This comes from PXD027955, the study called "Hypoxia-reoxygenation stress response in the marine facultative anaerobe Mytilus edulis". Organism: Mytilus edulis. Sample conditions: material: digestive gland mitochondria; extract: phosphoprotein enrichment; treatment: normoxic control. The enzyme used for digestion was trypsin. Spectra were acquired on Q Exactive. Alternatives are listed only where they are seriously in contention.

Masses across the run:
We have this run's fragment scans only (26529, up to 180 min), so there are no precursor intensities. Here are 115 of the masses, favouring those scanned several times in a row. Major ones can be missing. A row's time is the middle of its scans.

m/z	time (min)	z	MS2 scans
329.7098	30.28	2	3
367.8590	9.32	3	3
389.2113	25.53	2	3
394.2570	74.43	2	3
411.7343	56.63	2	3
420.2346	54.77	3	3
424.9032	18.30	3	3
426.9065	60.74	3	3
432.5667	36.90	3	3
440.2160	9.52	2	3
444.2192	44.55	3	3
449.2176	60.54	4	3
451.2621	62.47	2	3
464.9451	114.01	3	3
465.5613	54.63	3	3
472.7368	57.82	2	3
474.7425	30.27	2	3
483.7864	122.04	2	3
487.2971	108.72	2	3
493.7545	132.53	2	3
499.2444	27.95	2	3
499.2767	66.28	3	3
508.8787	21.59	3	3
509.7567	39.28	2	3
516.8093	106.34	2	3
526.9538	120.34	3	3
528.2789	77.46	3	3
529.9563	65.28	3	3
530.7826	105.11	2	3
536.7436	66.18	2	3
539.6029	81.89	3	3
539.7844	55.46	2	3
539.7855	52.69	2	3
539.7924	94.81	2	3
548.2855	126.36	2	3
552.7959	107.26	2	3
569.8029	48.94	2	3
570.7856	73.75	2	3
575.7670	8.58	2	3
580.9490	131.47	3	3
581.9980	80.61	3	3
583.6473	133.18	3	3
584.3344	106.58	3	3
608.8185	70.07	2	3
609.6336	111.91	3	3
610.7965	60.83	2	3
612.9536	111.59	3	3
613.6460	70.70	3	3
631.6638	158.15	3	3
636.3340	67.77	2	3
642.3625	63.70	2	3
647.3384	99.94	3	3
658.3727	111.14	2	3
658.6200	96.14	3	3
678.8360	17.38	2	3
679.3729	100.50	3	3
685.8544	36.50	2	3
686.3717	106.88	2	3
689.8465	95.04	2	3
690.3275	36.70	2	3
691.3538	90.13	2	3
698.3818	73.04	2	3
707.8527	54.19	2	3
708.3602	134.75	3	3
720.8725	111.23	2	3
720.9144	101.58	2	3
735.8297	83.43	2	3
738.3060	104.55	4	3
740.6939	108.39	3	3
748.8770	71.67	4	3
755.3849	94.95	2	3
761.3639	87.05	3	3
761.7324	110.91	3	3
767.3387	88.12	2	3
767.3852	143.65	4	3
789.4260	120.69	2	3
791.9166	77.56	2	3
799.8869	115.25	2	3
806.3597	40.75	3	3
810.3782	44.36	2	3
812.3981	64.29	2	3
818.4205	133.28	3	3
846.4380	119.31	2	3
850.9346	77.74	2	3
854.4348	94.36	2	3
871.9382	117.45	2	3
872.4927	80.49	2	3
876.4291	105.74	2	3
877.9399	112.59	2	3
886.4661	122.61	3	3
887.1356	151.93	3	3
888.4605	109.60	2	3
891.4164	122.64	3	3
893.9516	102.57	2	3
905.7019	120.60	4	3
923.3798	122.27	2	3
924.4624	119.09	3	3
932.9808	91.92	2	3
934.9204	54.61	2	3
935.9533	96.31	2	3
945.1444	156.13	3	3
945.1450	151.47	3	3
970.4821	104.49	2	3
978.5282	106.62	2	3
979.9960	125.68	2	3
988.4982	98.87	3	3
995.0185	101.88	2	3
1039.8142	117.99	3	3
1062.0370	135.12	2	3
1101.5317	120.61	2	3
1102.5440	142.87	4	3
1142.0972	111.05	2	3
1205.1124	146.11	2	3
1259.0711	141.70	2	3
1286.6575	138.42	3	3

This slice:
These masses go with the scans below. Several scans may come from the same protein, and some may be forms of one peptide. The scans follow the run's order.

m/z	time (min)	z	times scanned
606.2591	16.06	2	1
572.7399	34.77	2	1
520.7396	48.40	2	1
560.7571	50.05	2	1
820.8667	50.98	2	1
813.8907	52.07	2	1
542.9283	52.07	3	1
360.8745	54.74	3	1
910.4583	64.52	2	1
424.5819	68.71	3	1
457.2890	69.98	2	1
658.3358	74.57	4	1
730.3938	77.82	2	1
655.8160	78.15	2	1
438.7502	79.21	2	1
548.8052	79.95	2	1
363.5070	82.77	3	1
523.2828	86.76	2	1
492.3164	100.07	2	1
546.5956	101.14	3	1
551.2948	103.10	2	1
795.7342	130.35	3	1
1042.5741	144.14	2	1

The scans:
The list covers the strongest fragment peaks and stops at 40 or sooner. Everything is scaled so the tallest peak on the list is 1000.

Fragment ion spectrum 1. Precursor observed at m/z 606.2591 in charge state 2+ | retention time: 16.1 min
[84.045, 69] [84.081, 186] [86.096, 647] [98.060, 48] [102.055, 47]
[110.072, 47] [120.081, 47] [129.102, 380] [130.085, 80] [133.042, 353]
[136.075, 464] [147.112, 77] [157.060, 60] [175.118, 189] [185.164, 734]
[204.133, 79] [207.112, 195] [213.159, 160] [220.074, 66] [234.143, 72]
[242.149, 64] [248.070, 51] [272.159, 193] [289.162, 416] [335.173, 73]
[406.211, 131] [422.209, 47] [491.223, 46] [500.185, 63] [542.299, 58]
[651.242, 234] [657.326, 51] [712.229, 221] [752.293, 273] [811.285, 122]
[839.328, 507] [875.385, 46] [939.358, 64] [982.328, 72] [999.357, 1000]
Assigned peaks: 175.118 -> y1, 289.162 -> y2, 491.223 -> y4, 651.242 -> y5, 752.293 -> y6, 839.328 -> y7, 999.357 -> y8, 500.185 -> y8^2, 213.159 -> b2, 982.328 -> y8-17, 185.164 -> a2, 220.074 -> int(C(+57.02)S-28), 248.070 -> int(C(+57.02)S), 86.096 -> imm. L/I, 133.042 -> imm. C(cam)
Possible sequences:
#1 VIC(+57.02)STC(+57.02)SDNR [0.99]
Protein: FGD5_6 (MEDL_29958, A0A8S3SDR0)

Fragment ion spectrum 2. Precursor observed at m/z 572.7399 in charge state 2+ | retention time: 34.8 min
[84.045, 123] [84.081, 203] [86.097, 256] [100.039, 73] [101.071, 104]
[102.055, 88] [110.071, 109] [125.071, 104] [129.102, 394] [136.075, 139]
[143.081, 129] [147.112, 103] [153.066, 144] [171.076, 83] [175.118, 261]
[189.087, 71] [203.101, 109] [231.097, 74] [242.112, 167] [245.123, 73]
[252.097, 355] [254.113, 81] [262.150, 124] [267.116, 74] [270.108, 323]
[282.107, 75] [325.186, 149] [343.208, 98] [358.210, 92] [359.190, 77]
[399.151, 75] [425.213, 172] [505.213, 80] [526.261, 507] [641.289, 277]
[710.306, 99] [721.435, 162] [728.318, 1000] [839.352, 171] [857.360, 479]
Assigned peaks: 175.118 -> y1, 262.150 -> y2, 425.213 -> y3, 526.261 -> y4, 641.289 -> y5, 728.318 -> y6, 857.360 -> y7, 100.039 -> b1, 245.123 -> y2-17, 710.306 -> y6-18, 839.352 -> y7-18, 270.108 -> b3-18, 399.151 -> b4-18, 171.076 -> int(ST-18), 189.087 -> int(ST), 203.101 -> int(TE-28), 231.097 -> int(TE), 84.045 -> imm. E-18, 102.055 -> imm. E, 136.075 -> imm. Y
Possible sequences:
#1 (+42.01)-GSTESDTYSR [0.99]
Protein: 2-hydroxyacyl-CoA lyase 2 (MEDL_56214, A0A8S3UCU0)

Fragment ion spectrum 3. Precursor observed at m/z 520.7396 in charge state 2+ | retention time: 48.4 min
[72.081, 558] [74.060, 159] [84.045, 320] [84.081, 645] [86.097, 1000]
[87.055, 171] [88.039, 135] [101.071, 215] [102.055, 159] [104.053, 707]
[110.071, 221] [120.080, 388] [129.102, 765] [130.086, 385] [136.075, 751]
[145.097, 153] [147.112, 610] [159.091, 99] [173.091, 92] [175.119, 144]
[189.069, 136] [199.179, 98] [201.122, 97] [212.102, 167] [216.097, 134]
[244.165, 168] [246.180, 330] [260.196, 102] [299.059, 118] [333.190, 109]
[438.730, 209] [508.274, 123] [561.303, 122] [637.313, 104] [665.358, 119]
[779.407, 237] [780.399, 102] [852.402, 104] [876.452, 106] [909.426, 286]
Assigned peaks: 147.112 -> y1, 246.180 -> y2, 508.274 -> y4, 637.313 -> y5, 852.402 -> y7, 909.426 -> y8, 189.069 -> b2, 129.102 -> y1-18, 130.086 -> y1-17, 72.081 -> imm. V, 84.045 -> imm. E-18, 84.081 -> imm. K-17, 88.039 -> imm. D, 101.071 -> imm. Q, 102.055 -> imm. E, 104.053 -> imm. M, 120.080 -> imm. F
Possible sequences:
#1 MGSQEFDVK [0.99]
Protein: HNRNPABD (MEDL_62503, A0A8S3V7K9)

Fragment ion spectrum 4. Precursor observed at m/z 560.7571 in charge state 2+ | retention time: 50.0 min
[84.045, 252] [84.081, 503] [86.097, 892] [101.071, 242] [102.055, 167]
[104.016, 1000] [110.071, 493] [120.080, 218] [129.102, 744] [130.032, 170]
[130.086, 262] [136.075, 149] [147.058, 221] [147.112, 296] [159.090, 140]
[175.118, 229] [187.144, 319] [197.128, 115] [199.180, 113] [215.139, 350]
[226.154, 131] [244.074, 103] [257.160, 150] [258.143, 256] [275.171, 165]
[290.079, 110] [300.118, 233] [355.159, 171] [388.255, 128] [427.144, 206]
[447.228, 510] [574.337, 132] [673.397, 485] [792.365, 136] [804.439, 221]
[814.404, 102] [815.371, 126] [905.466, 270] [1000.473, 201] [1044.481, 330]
Assigned peaks: 147.112 -> y1, 275.171 -> y2, 388.255 -> y3, 574.337 -> y4, 290.079 -> b2, 129.102 -> y1-18, 130.086 -> y1-17, 257.160 -> y2-18, 258.143 -> y2-17, 814.404 -> y6-17, 147.058 -> a1, 84.045 -> imm. E-18, 84.081 -> imm. K-17, 86.097 -> imm. L/I, 101.071 -> imm. Q, 102.055 -> imm. E, 159.090 -> imm. W
Possible sequences:
#1 C(+71.04)DQEWIQK [0.70]
#2 another sequence or form [0.30]
Protein: 2-hydroxyacyl-CoA lyase 2 (MEDL_56214, A0A8S3UCU0), if the peptide is right

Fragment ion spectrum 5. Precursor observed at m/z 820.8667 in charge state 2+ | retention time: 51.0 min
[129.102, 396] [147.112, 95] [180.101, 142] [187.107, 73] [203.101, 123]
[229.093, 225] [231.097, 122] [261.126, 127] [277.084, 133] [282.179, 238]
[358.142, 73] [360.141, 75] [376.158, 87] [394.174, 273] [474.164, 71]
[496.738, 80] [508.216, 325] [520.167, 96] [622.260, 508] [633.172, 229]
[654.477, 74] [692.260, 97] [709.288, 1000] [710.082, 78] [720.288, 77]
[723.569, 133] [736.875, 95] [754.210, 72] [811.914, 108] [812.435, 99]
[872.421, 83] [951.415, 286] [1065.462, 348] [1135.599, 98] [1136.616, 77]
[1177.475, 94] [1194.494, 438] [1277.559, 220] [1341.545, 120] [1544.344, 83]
Assigned peaks: 147.112 -> y1, 394.174 -> y3, 508.216 -> y4, 622.260 -> y5, 709.288 -> y6, 951.415 -> y8, 1065.462 -> y9, 1194.494 -> y10, 1341.545 -> y11, 187.107 -> b2, 129.102 -> y1-18, 376.158 -> y3-18, 692.260 -> y6-17, 1177.475 -> y10-17, 282.179 -> b3-18, 229.093 -> int(NN), 261.126 -> int(IM(+15.99)), 277.084 -> int(M(+15.99)E), 520.167 -> int(M(+15.99)ENE)
Possible sequences:
#1 VSIM(+15.99)ENELSNNC(+57.02)SK [0.99]
Protein: RRBP1 (MEDL_53555, A0A8S3U509)

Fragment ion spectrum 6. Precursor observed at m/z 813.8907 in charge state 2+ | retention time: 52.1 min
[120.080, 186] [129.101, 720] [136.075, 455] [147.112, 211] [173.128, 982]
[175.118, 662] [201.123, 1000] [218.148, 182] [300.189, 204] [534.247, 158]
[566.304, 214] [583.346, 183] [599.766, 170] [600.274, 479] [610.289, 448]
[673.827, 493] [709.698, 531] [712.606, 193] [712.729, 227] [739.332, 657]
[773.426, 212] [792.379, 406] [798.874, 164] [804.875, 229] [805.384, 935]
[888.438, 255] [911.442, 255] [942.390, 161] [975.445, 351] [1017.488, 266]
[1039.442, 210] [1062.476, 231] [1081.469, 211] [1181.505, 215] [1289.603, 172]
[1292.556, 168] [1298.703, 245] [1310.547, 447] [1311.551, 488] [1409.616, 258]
Assigned peaks: 175.118 -> y1, 610.289 -> y5, 739.332 -> y6, 599.766 -> y10^2, 201.123 -> b2, 300.189 -> b3, 773.426 -> b7, 888.438 -> b8, 1017.488 -> b9, 1289.603 -> b12, 1181.505 -> y10-17, 1310.547 -> y11-17, 1409.616 -> y12-17, 173.128 -> a2, 804.875 -> p-18^2, 805.384 -> p-17^2, 136.075 -> imm. Y, 1311.551 -> y11-17 13C
Possible sequences:
#1 SIVETSRDEASNYR [0.99]
Protein: Proteasome subunit alpha type (MEDL_35177, A0A8S3STA3)

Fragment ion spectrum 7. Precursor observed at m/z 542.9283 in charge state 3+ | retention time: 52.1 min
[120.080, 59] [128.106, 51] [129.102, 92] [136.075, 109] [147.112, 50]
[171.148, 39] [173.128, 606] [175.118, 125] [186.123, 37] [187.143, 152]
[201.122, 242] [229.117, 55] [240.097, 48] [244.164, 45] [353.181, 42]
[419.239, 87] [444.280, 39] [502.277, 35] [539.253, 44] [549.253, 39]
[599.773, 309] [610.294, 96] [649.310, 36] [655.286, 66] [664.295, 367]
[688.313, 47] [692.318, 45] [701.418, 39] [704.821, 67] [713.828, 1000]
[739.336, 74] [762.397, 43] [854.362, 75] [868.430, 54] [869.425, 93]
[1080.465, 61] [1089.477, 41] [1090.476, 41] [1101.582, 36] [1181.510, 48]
Same neutral mass as scan 6, at another charge and at about the same time. Recurring here: scan 6's b2, y1, y5, y6 and y10^2.
Assigned peaks: 175.118 -> y1, 539.253 -> y4, 610.294 -> y5, 739.336 -> y6, 854.362 -> y7, 549.253 -> y9^2, 599.773 -> y10^2, 664.295 -> y11^2, 713.828 -> y12^2, 201.122 -> b2, 1080.465 -> y9-17, 1181.510 -> y10-17, 655.286 -> y11-18^2, 704.821 -> y12-18^2, 173.128 -> a2, 229.117 -> int(VE), 136.075 -> imm. Y
Possible sequences:
#1 SIVETSRDEASNYR [0.99]
Protein: Proteasome subunit alpha type (MEDL_35177, A0A8S3STA3)

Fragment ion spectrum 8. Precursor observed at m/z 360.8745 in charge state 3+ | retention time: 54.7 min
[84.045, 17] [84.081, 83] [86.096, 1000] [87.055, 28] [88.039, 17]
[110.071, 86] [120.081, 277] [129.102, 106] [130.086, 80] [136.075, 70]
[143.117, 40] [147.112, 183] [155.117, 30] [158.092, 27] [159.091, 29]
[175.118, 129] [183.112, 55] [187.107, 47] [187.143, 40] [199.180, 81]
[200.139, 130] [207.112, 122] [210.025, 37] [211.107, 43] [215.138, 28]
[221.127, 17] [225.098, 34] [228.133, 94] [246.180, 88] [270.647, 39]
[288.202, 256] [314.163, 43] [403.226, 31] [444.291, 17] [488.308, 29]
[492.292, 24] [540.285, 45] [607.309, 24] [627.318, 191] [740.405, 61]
Assigned peaks: 175.118 -> y1, 288.202 -> y2, 403.226 -> y3, 540.285 -> y4, 270.647 -> y4^2, 627.318 -> y5, 314.163 -> y5^2, 740.405 -> y6, 158.092 -> y1-17, 199.180 -> a2, 200.139 -> int(LN-28), 225.098 -> int(SH), 228.133 -> int(LN), 86.096 -> imm. L/I, 87.055 -> imm. N, 88.039 -> imm. D, 110.071 -> imm. H
Possible sequences:
#1 ILNISHDLR [0.85]
#2 another sequence or form [0.15]
Protein: MSFD7 (MEDL_37768, A0A8S3SUI2)

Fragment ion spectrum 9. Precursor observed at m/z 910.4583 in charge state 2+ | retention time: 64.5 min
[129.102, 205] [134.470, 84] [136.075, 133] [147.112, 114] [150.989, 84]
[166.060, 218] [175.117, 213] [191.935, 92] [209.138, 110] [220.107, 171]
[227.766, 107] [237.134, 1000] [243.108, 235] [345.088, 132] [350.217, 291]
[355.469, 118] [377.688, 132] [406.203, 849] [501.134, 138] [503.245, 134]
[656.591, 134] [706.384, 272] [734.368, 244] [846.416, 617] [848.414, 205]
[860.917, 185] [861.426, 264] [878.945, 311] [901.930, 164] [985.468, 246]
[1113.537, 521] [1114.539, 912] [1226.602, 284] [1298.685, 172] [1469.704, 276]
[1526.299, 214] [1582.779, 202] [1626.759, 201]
Assigned peaks: nothing assigned
Possible sequences: unknown
Part of the spectrum fits: VHLENLGAHDIVDGSSR (2+, m/z 909.96): 175.117 -> y1, 237.134 -> b2, 350.217 -> b3, 406.203 -> y4, 706.384 -> b6, 848.414 -> y8, 985.468 -> y9, 1298.685 -> b12, 1469.704 -> y14, 1582.779 -> y15

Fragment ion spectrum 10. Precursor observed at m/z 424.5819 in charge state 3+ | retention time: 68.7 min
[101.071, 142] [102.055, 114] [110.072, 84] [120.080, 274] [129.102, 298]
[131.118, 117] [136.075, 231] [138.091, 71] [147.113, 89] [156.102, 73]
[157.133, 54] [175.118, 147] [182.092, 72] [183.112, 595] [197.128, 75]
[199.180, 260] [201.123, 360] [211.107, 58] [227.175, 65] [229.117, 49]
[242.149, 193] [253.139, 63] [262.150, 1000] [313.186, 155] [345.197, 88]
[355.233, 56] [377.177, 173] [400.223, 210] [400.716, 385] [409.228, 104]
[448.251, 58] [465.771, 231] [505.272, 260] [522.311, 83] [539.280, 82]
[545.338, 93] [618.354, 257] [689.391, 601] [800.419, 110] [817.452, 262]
Assigned peaks: 175.118 -> y1, 262.150 -> y2, 377.177 -> y3, 505.272 -> y4, 253.139 -> y4^2, 618.354 -> y5, 689.391 -> y6, 345.197 -> y6^2, 817.452 -> y7, 409.228 -> y7^2, 465.771 -> y8^2, 522.311 -> y9^2, 229.117 -> b2, 800.419 -> y7-17, 400.223 -> y7-18^2, 400.716 -> y7-17^2, 211.107 -> b2-18, 102.055 -> a1, 201.123 -> a2, 199.180 -> int(LL-28), 227.175 -> int(LL), 242.149 -> int(LQ), 313.186 -> int(LQA), 355.233 -> int(LLQ), 101.071 -> imm. Q
Possible sequences:
#1 EVLLQAIKDSR [0.99]
Protein: 2-hydroxyacyl-CoA lyase 2 (MEDL_56214, A0A8S3UCU0)

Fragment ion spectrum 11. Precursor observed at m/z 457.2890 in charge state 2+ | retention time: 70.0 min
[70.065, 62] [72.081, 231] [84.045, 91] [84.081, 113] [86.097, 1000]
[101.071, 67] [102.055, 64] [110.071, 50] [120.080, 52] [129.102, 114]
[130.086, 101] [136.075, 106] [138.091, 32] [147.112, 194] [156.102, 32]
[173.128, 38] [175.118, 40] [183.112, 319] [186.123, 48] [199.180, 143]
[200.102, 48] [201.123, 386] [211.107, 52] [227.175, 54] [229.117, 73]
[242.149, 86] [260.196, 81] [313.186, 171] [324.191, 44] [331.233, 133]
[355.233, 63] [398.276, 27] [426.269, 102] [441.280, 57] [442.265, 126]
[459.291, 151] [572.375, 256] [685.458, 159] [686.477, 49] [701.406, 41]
Relative to scan 10, this peptide measures about 358.16 Da lighter. Shared peaks include that scan's b2. Shifted by that mass: scan 10's y4 to 147.112 (y1 here), y5 to 260.196 (y2 here), y6 to 331.233 (y3 here), y7 to 459.291 (y4 here).
Assigned peaks: 147.112 -> y1, 260.196 -> y2, 331.233 -> y3, 459.291 -> y4, 572.375 -> y5, 685.458 -> y6, 229.117 -> b2, 129.102 -> y1-18, 130.086 -> y1-17, 441.280 -> y4-18, 442.265 -> y4-17, 211.107 -> b2-18, 324.191 -> b3-18, 102.055 -> a1, 201.123 -> a2, 199.180 -> int(LL-28), 200.102 -> int(QA), 227.175 -> int(LL), 242.149 -> int(LQ), 313.186 -> int(LQA), 355.233 -> int(LLQ), 426.269 -> int(LLQA), 72.081 -> imm. V, 84.045 -> imm. E-18, 84.081 -> imm. K-17, 86.097 -> imm. L/I, 101.071 -> imm. Q
Possible sequences:
#1 EVLLQAIK [0.99]
Protein: 2-hydroxyacyl-CoA lyase 2 (MEDL_56214, A0A8S3UCU0)

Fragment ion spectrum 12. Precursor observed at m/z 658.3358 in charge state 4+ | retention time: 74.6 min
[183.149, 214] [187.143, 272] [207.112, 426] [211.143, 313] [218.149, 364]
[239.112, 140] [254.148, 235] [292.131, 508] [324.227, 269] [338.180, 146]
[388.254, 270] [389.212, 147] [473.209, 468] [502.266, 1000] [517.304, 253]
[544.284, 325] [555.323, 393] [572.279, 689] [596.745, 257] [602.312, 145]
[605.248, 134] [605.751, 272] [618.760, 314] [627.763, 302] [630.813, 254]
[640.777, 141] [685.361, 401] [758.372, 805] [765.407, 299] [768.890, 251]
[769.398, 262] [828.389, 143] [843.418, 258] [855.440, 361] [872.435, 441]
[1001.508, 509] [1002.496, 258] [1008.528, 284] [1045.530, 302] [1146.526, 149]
Assigned peaks: 218.149 -> y2, 388.254 -> y4, 517.304 -> y5, 765.407 -> y7, 1008.528 -> y9, 630.813 -> y11^2, 758.372 -> y14^2, 843.418 -> y16^2, 473.209 -> b4, 572.279 -> b5, 685.361 -> b6, 1001.508 -> b10, 207.112 -> a2, 544.284 -> a5, 239.112 -> int(TH), 338.180 -> int(THV)
Possible sequences:
#1 SFTHVITTGGIGPTHDDKTFEGIAK via the M+1 peak [0.99]
Protein: FLAD1 (MEDL_49640, A0A8S3U0L2)

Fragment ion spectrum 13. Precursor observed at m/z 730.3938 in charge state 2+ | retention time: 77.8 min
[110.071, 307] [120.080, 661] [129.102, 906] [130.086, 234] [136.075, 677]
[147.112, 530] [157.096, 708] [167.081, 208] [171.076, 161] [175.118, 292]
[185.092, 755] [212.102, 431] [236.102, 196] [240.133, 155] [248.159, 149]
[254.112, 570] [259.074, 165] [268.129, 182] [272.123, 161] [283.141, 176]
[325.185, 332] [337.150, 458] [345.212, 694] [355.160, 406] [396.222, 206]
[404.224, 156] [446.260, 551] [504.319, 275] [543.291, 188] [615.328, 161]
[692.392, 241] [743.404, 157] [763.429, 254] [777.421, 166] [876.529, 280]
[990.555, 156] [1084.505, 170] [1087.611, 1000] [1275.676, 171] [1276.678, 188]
Assigned peaks: 147.112 -> y1, 248.159 -> y2, 345.212 -> y3, 446.260 -> y4, 692.392 -> y6, 763.429 -> y7, 876.529 -> y8, 990.555 -> y9, 1087.611 -> y10, 1275.676 -> y12, 185.092 -> b2, 272.123 -> b3, 129.102 -> y1-18, 130.086 -> y1-17, 167.081 -> b2-18, 254.112 -> b3-18, 355.160 -> b4-18, 157.096 -> a2, 212.102 -> int(PN), 325.185 -> int(PNL), 396.222 -> int(PNLA), 543.291 -> int(PNLAF), 120.080 -> imm. F, 1276.678 -> y12 13C
Possible sequences:
#1 SPSTPNLAFVTPTK [0.99]
Protein: Uncharacterized protein (MEDL_36037, A0A8S3SQ16)

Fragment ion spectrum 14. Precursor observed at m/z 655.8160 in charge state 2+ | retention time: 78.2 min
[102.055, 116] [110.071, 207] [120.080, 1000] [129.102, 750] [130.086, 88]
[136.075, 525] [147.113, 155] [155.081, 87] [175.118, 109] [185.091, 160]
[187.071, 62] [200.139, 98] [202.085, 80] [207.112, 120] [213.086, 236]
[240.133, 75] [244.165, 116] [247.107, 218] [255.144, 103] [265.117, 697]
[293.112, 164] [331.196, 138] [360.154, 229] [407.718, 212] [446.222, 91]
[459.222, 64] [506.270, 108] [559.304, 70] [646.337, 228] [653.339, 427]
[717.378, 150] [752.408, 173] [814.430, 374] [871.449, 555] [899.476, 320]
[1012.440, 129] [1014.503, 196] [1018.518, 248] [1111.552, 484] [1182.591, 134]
Assigned peaks: 147.113 -> y1, 244.165 -> y2, 331.196 -> y3, 446.222 -> y4, 559.304 -> y5, 646.337 -> y6, 717.378 -> y7, 814.430 -> y8, 407.718 -> y8^2, 871.449 -> y9, 1018.518 -> y10, 293.112 -> b2, 129.102 -> y1-18, 130.086 -> y1-17, 102.055 -> a1, 265.117 -> a2, 155.081 -> int(GP), 185.091 -> int(SP), 120.080 -> imm. F, 136.075 -> imm. Y
Possible sequences:
#1 EYFGPASLDSPK [0.99]
Protein: FLAD1 (MEDL_49640, A0A8S3U0L2)
Another precursor seems to contribute: KAPDFVFYAPR (2+, m/z 655.85): 175.118 -> y1, 200.139 -> b2, 506.270 -> y4, 653.339 -> y5, 752.408 -> y6, 899.476 -> y7, 1014.503 -> y8, 1111.552 -> y9, 1182.591 -> y10

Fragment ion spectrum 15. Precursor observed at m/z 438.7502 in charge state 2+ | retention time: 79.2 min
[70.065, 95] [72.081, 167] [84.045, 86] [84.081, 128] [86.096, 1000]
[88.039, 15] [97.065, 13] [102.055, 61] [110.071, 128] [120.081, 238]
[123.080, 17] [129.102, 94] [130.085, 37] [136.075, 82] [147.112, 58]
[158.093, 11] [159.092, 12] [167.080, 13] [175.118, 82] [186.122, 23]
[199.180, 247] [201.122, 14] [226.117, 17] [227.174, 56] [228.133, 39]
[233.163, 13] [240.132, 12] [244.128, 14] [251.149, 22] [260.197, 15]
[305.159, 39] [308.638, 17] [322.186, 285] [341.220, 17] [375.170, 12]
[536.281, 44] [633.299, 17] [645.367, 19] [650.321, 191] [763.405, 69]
Assigned peaks: 175.118 -> y1, 322.186 -> y2, 536.281 -> y4, 650.321 -> y5, 763.405 -> y6, 227.174 -> b2, 341.220 -> b3, 158.093 -> y1-17, 305.159 -> y2-17, 633.299 -> y5-17, 199.180 -> a2, 228.133 -> int(LN), 72.081 -> imm. V, 86.096 -> imm. L/I, 88.039 -> imm. D, 120.081 -> imm. F
Possible sequences:
#1 LLNVDFR [0.95]
Protein: FGD5_6 (MEDL_29958, A0A8S3SDR0)

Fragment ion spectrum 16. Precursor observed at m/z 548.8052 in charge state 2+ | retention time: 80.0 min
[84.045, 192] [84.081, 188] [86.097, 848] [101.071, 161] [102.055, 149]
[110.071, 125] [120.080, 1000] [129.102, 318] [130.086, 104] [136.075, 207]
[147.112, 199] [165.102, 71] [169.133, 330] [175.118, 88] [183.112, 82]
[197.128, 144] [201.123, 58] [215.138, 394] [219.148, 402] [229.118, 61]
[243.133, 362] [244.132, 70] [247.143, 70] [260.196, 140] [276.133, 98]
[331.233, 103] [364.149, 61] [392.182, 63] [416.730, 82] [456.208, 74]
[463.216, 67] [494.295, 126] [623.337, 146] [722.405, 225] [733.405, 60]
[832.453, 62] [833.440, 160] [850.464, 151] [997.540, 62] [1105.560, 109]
Assigned peaks: 147.112 -> y1, 260.196 -> y2, 331.233 -> y3, 494.295 -> y4, 623.337 -> y5, 722.405 -> y6, 850.464 -> y7, 997.540 -> y8, 247.143 -> b2, 129.102 -> y1-18, 130.086 -> y1-17, 832.453 -> y7-18, 833.440 -> y7-17, 416.730 -> y7-18^2, 219.148 -> a2, 201.123 -> int(VE-28), 229.118 -> int(VE), 276.133 -> int(FQ), 364.149 -> int(EYA), 392.182 -> int(VEY), 463.216 -> int(VEYA), 84.045 -> imm. E-18, 84.081 -> imm. K-17, 86.097 -> imm. L/I, 101.071 -> imm. Q, 102.055 -> imm. E, 120.080 -> imm. F, 136.075 -> imm. Y
Possible sequences:
#1 VFQVEYALK [0.99]
Protein: Proteasome subunit alpha type (MEDL_35177, A0A8S3STA3)

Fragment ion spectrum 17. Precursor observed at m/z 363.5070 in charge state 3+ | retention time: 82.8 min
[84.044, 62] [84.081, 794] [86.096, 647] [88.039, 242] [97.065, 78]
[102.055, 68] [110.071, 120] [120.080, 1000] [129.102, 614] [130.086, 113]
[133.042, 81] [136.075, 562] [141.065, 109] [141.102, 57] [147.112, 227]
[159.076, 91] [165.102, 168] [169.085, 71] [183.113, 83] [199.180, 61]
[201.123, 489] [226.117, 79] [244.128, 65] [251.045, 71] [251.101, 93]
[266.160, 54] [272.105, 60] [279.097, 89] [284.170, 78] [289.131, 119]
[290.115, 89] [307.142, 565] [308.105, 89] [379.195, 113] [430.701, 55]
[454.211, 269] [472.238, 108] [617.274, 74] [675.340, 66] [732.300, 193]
Assigned peaks: 147.112 -> y1, 307.142 -> y2, 454.211 -> y3, 617.274 -> y4, 732.300 -> y5, 430.701 -> y6^2, 472.238 -> b4, 129.102 -> y1-18, 130.086 -> y1-17, 289.131 -> y2-18, 290.115 -> y2-17, 88.039 -> a1, 201.123 -> a2, 244.128 -> int(KD), 251.101 -> int(DY-28), 279.097 -> int(DY), 308.105 -> int(FC(+57.02)), 84.081 -> imm. K-17, 86.096 -> imm. L/I, 120.080 -> imm. F, 133.042 -> imm. C(cam), 136.075 -> imm. Y
Possible sequences:
#1 DLKDYFC(+57.02)K [0.99]
Protein: HNRNPABD (MEDL_62503, A0A8S3V7K9)

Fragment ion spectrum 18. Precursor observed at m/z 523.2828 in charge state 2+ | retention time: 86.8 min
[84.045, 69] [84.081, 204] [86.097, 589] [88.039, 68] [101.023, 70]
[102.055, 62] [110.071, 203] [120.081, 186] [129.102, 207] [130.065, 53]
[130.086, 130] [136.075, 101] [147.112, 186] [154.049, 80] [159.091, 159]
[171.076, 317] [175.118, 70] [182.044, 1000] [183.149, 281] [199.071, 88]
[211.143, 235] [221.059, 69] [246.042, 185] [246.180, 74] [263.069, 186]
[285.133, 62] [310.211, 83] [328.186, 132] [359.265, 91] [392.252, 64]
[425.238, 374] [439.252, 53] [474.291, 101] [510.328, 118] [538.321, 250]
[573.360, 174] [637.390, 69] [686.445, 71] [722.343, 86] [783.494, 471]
Assigned peaks: 147.112 -> y1, 246.180 -> y2, 359.265 -> y3, 474.291 -> y4, 573.360 -> y5, 686.445 -> y6, 783.494 -> y7, 392.252 -> y7^2, 263.069 -> b2, 129.102 -> y1-18, 130.086 -> y1-17, 199.071 -> b2-64, 88.039 -> a1, 310.211 -> int(PIV), 328.186 -> int(IVD), 425.238 -> int(PIVD), 538.321 -> int(PIVDL), 637.390 -> int(PIVDLV), 84.081 -> imm. K-17, 86.097 -> imm. L/I
Possible sequences:
#1 DM(+15.99)PIVDLVK [0.99]
Protein: Proteasome subunit alpha type (MEDL_35177, A0A8S3STA3)

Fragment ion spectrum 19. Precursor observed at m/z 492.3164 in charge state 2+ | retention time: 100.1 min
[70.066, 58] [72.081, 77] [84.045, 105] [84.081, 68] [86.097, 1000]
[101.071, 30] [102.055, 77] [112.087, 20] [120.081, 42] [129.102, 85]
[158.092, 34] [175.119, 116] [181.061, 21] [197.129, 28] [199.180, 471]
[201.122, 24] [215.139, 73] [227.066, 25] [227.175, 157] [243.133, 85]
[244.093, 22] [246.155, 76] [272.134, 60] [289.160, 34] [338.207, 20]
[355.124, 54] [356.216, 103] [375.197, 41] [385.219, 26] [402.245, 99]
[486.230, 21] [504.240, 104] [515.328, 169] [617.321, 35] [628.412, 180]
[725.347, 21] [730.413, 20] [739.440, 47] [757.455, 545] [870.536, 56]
Assigned peaks: 175.119 -> y1, 289.160 -> y2, 402.245 -> y3, 515.328 -> y4, 628.412 -> y5, 757.455 -> y6, 870.536 -> y7, 227.175 -> b2, 356.216 -> b3, 158.092 -> y1-17, 272.134 -> y2-17, 385.219 -> y3-17, 739.440 -> y6-18, 338.207 -> b3-18, 199.180 -> a2, 215.139 -> int(IE-28), 243.133 -> int(IE), 84.045 -> imm. E-18, 86.097 -> imm. L/I, 102.055 -> imm. E, 112.087 -> imm. R-17
Possible sequences:
#1 LIEILLNR [0.99]
Protein: RRBP1 (MEDL_53555, A0A8S3U509)

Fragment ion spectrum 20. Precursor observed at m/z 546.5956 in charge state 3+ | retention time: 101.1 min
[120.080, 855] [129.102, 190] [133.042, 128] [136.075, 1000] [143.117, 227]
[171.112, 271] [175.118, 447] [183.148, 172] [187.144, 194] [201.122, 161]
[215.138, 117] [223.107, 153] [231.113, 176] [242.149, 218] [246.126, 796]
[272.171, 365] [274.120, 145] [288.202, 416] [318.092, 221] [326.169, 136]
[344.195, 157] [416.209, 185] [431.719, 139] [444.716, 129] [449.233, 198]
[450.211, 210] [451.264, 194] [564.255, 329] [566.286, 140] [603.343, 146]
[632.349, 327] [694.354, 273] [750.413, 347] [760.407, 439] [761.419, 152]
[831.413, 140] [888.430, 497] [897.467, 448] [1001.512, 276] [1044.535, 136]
Assigned peaks: 175.118 -> y1, 632.349 -> y5, 760.407 -> y6, 897.467 -> y7, 449.233 -> y7^2, 1044.535 -> y8, 223.107 -> a2, 318.092 -> int(SDD), 120.080 -> imm. F, 136.075 -> imm. Y
Possible sequences:
#1 YSDDLFHQSWIAR [0.99]
Protein: GTPase-activating protein and VPS9 domain-containing protein 1 (MEDL_68692, A0A8S3VPZ6)

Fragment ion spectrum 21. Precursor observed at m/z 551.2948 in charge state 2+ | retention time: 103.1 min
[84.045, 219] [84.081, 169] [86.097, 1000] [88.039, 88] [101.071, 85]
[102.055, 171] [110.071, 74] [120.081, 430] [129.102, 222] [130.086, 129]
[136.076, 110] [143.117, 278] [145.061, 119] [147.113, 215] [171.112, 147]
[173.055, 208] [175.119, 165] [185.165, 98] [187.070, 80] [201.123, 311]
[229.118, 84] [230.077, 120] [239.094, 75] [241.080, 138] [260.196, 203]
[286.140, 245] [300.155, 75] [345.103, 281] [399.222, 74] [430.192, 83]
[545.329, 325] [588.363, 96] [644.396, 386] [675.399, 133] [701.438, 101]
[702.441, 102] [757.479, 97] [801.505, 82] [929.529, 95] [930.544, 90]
Assigned peaks: 147.113 -> y1, 260.196 -> y2, 545.329 -> y5, 644.396 -> y6, 757.479 -> y7, 929.529 -> y9, 173.055 -> b2, 230.077 -> b3, 345.103 -> b4, 129.102 -> y1-18, 130.086 -> y1-17, 88.039 -> a1, 145.061 -> a2, 187.070 -> int(GE), 201.123 -> int(DI-28), 229.118 -> int(DI), 286.140 -> int(GDI), 399.222 -> int(IVGE), 84.045 -> imm. E-18, 84.081 -> imm. K-17, 86.097 -> imm. L/I, 102.055 -> imm. E
Possible sequences:
#1 N(+0.98)GGDIVGEVLK [0.98]
Protein: 2-hydroxyacyl-CoA lyase 2 (MEDL_56214, A0A8S3UCU0)

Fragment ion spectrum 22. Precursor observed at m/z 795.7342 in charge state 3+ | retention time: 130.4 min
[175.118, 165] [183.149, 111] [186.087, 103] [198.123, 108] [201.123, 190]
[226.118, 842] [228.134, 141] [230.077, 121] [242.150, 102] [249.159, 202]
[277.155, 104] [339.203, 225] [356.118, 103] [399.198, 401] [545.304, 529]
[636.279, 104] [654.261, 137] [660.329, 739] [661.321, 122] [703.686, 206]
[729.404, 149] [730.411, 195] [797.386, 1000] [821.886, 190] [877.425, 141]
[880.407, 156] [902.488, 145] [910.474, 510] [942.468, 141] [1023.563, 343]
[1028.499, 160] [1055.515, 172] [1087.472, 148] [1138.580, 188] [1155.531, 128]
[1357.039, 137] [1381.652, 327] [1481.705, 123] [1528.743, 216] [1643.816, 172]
Assigned peaks: 175.118 -> y1, 545.304 -> y4, 660.329 -> y5, 797.386 -> y6, 399.198 -> y6^2, 910.474 -> y7, 1023.563 -> y8, 1138.580 -> y9, 1381.652 -> y11, 1528.743 -> y12, 821.886 -> y13^2, 942.468 -> y15^2, 703.686 -> y17^3, 277.155 -> b2, 877.425 -> y14-17^2, 249.159 -> a2, 198.123 -> int(PQ-28), 226.118 -> int(PQ), 242.150 -> int(QL), 339.203 -> int(LPQ)
Possible sequences:
#1 YLPQLQNFNEDLLHDLQER [0.99]
Protein: FGD5_6 (MEDL_29958, A0A8S3SDR0)

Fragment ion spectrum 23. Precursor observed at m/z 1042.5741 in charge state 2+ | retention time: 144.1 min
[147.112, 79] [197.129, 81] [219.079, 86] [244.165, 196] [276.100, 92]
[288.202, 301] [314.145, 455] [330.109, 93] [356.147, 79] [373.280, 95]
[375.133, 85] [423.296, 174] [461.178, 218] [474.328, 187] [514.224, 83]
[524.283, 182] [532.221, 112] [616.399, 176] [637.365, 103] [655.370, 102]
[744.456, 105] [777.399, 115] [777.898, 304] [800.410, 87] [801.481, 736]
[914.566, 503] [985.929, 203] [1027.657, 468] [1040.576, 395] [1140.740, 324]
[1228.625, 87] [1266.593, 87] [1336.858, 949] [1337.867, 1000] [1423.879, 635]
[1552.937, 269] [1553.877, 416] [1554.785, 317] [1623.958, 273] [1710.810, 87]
Assigned peaks: 147.112 -> y1, 373.280 -> y3, 474.328 -> y4, 616.399 -> y6, 744.456 -> y8, 801.481 -> y9, 914.566 -> y10, 1027.657 -> y11, 1140.740 -> y12, 1336.858 -> y14, 1423.879 -> y15, 1552.937 -> y16, 1623.958 -> y17, 314.145 -> b3, 461.178 -> b4, 532.221 -> b5, 197.129 -> int(PV), 219.079 -> int(M(+15.99)A), 276.100 -> int(QM(+15.99)), 423.296 -> int(PVLL), 1337.867 -> y14 13C
Possible sequences:
#1 NAQM(+15.99)AESPVLLIGGAAATLLK [0.99]
Protein: 2-hydroxyacyl-CoA lyase 2 (MEDL_56214, A0A8S3UCU0)

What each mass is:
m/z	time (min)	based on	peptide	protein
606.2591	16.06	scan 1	VIC(+57.02)STC(+57.02)SDNR	FGD5_6 (A0A8S3SDR0)
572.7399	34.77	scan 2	(+42.01)-GSTESDTYSR	2-hydroxyacyl-CoA lyase 2 (A0A8S3UCU0)
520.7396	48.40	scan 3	MGSQEFDVK	HNRNPABD (A0A8S3V7K9)
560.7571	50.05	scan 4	C(+71.04)DQEWIQK (uncertain)	2-hydroxyacyl-CoA lyase 2 (A0A8S3UCU0), if the peptide is right
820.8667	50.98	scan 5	VSIM(+15.99)ENELSNNC(+57.02)SK	RRBP1 (A0A8S3U509)
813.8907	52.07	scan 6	SIVETSRDEASNYR	Proteasome subunit alpha type (A0A8S3STA3)
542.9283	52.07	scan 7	SIVETSRDEASNYR	Proteasome subunit alpha type (A0A8S3STA3)
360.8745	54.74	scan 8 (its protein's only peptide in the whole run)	ILNISHDLR	MSFD7 (A0A8S3SUI2) (rests on one peptide)
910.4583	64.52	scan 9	unknown	-
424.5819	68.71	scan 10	EVLLQAIKDSR	2-hydroxyacyl-CoA lyase 2 (A0A8S3UCU0)
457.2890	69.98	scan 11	EVLLQAIK	2-hydroxyacyl-CoA lyase 2 (A0A8S3UCU0)
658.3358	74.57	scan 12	SFTHVITTGGIGPTHDDKTFEGIAK via the M+1 peak	FLAD1 (A0A8S3U0L2)
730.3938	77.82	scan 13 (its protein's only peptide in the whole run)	SPSTPNLAFVTPTK	Uncharacterized protein (A0A8S3SQ16) (rests on one peptide)
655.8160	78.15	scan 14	EYFGPASLDSPK	FLAD1 (A0A8S3U0L2)
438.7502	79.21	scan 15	LLNVDFR	FGD5_6 (A0A8S3SDR0)
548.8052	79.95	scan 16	VFQVEYALK	Proteasome subunit alpha type (A0A8S3STA3)
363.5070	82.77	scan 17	DLKDYFC(+57.02)K	HNRNPABD (A0A8S3V7K9)
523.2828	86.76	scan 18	DM(+15.99)PIVDLVK	Proteasome subunit alpha type (A0A8S3STA3)
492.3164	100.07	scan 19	LIEILLNR	RRBP1 (A0A8S3U509)
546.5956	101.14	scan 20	YSDDLFHQSWIAR	GTPase-activating protein and VPS9 domain-containing protein 1 (A0A8S3VPZ6)
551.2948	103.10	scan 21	N(+0.98)GGDIVGEVLK	2-hydroxyacyl-CoA lyase 2 (A0A8S3UCU0)
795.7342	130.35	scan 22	YLPQLQNFNEDLLHDLQER	FGD5_6 (A0A8S3SDR0)
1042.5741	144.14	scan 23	NAQM(+15.99)AESPVLLIGGAAATLLK	2-hydroxyacyl-CoA lyase 2 (A0A8S3UCU0)

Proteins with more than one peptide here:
- Scans 1, 15 and 22: 3 peptides of FGD5_6 (MEDL_29958, A0A8S3SDR0). These scans cover residues 1088-1094, 1120-1138 and 1449-1458 of its 1618 residues.
- Scans 2, 10, 11, 21 and 23: 5 peptides of 2-hydroxyacyl-CoA lyase 2 (MEDL_56214, A0A8S3UCU0). These scans cover residues 2-11, 53-63, 152-172 and 617-627 of its 650 residues. Scan 4 may belong here too.
- Scans 3 and 17: 2 peptides of HNRNPABD (MEDL_62503, A0A8S3V7K9). These scans cover residues 65-72 and 198-206 of its 590 residues.
- Scans 5 and 19: 2 peptides of RRBP1 (MEDL_53555, A0A8S3U509). These scans cover residues 262-269 and 424-437 of its 1020 residues.
- Scans 6, 7, 16 and 18: 3 peptides of Proteasome subunit alpha type (MEDL_35177, A0A8S3STA3). These scans cover residues 21-29, 87-100 and 184-192 of its 255 residues.
- Scans 12 and 14: 2 peptides of FLAD1 (MEDL_49640, A0A8S3U0L2). These scans cover residues 65-89 and 107-118 of its 298 residues.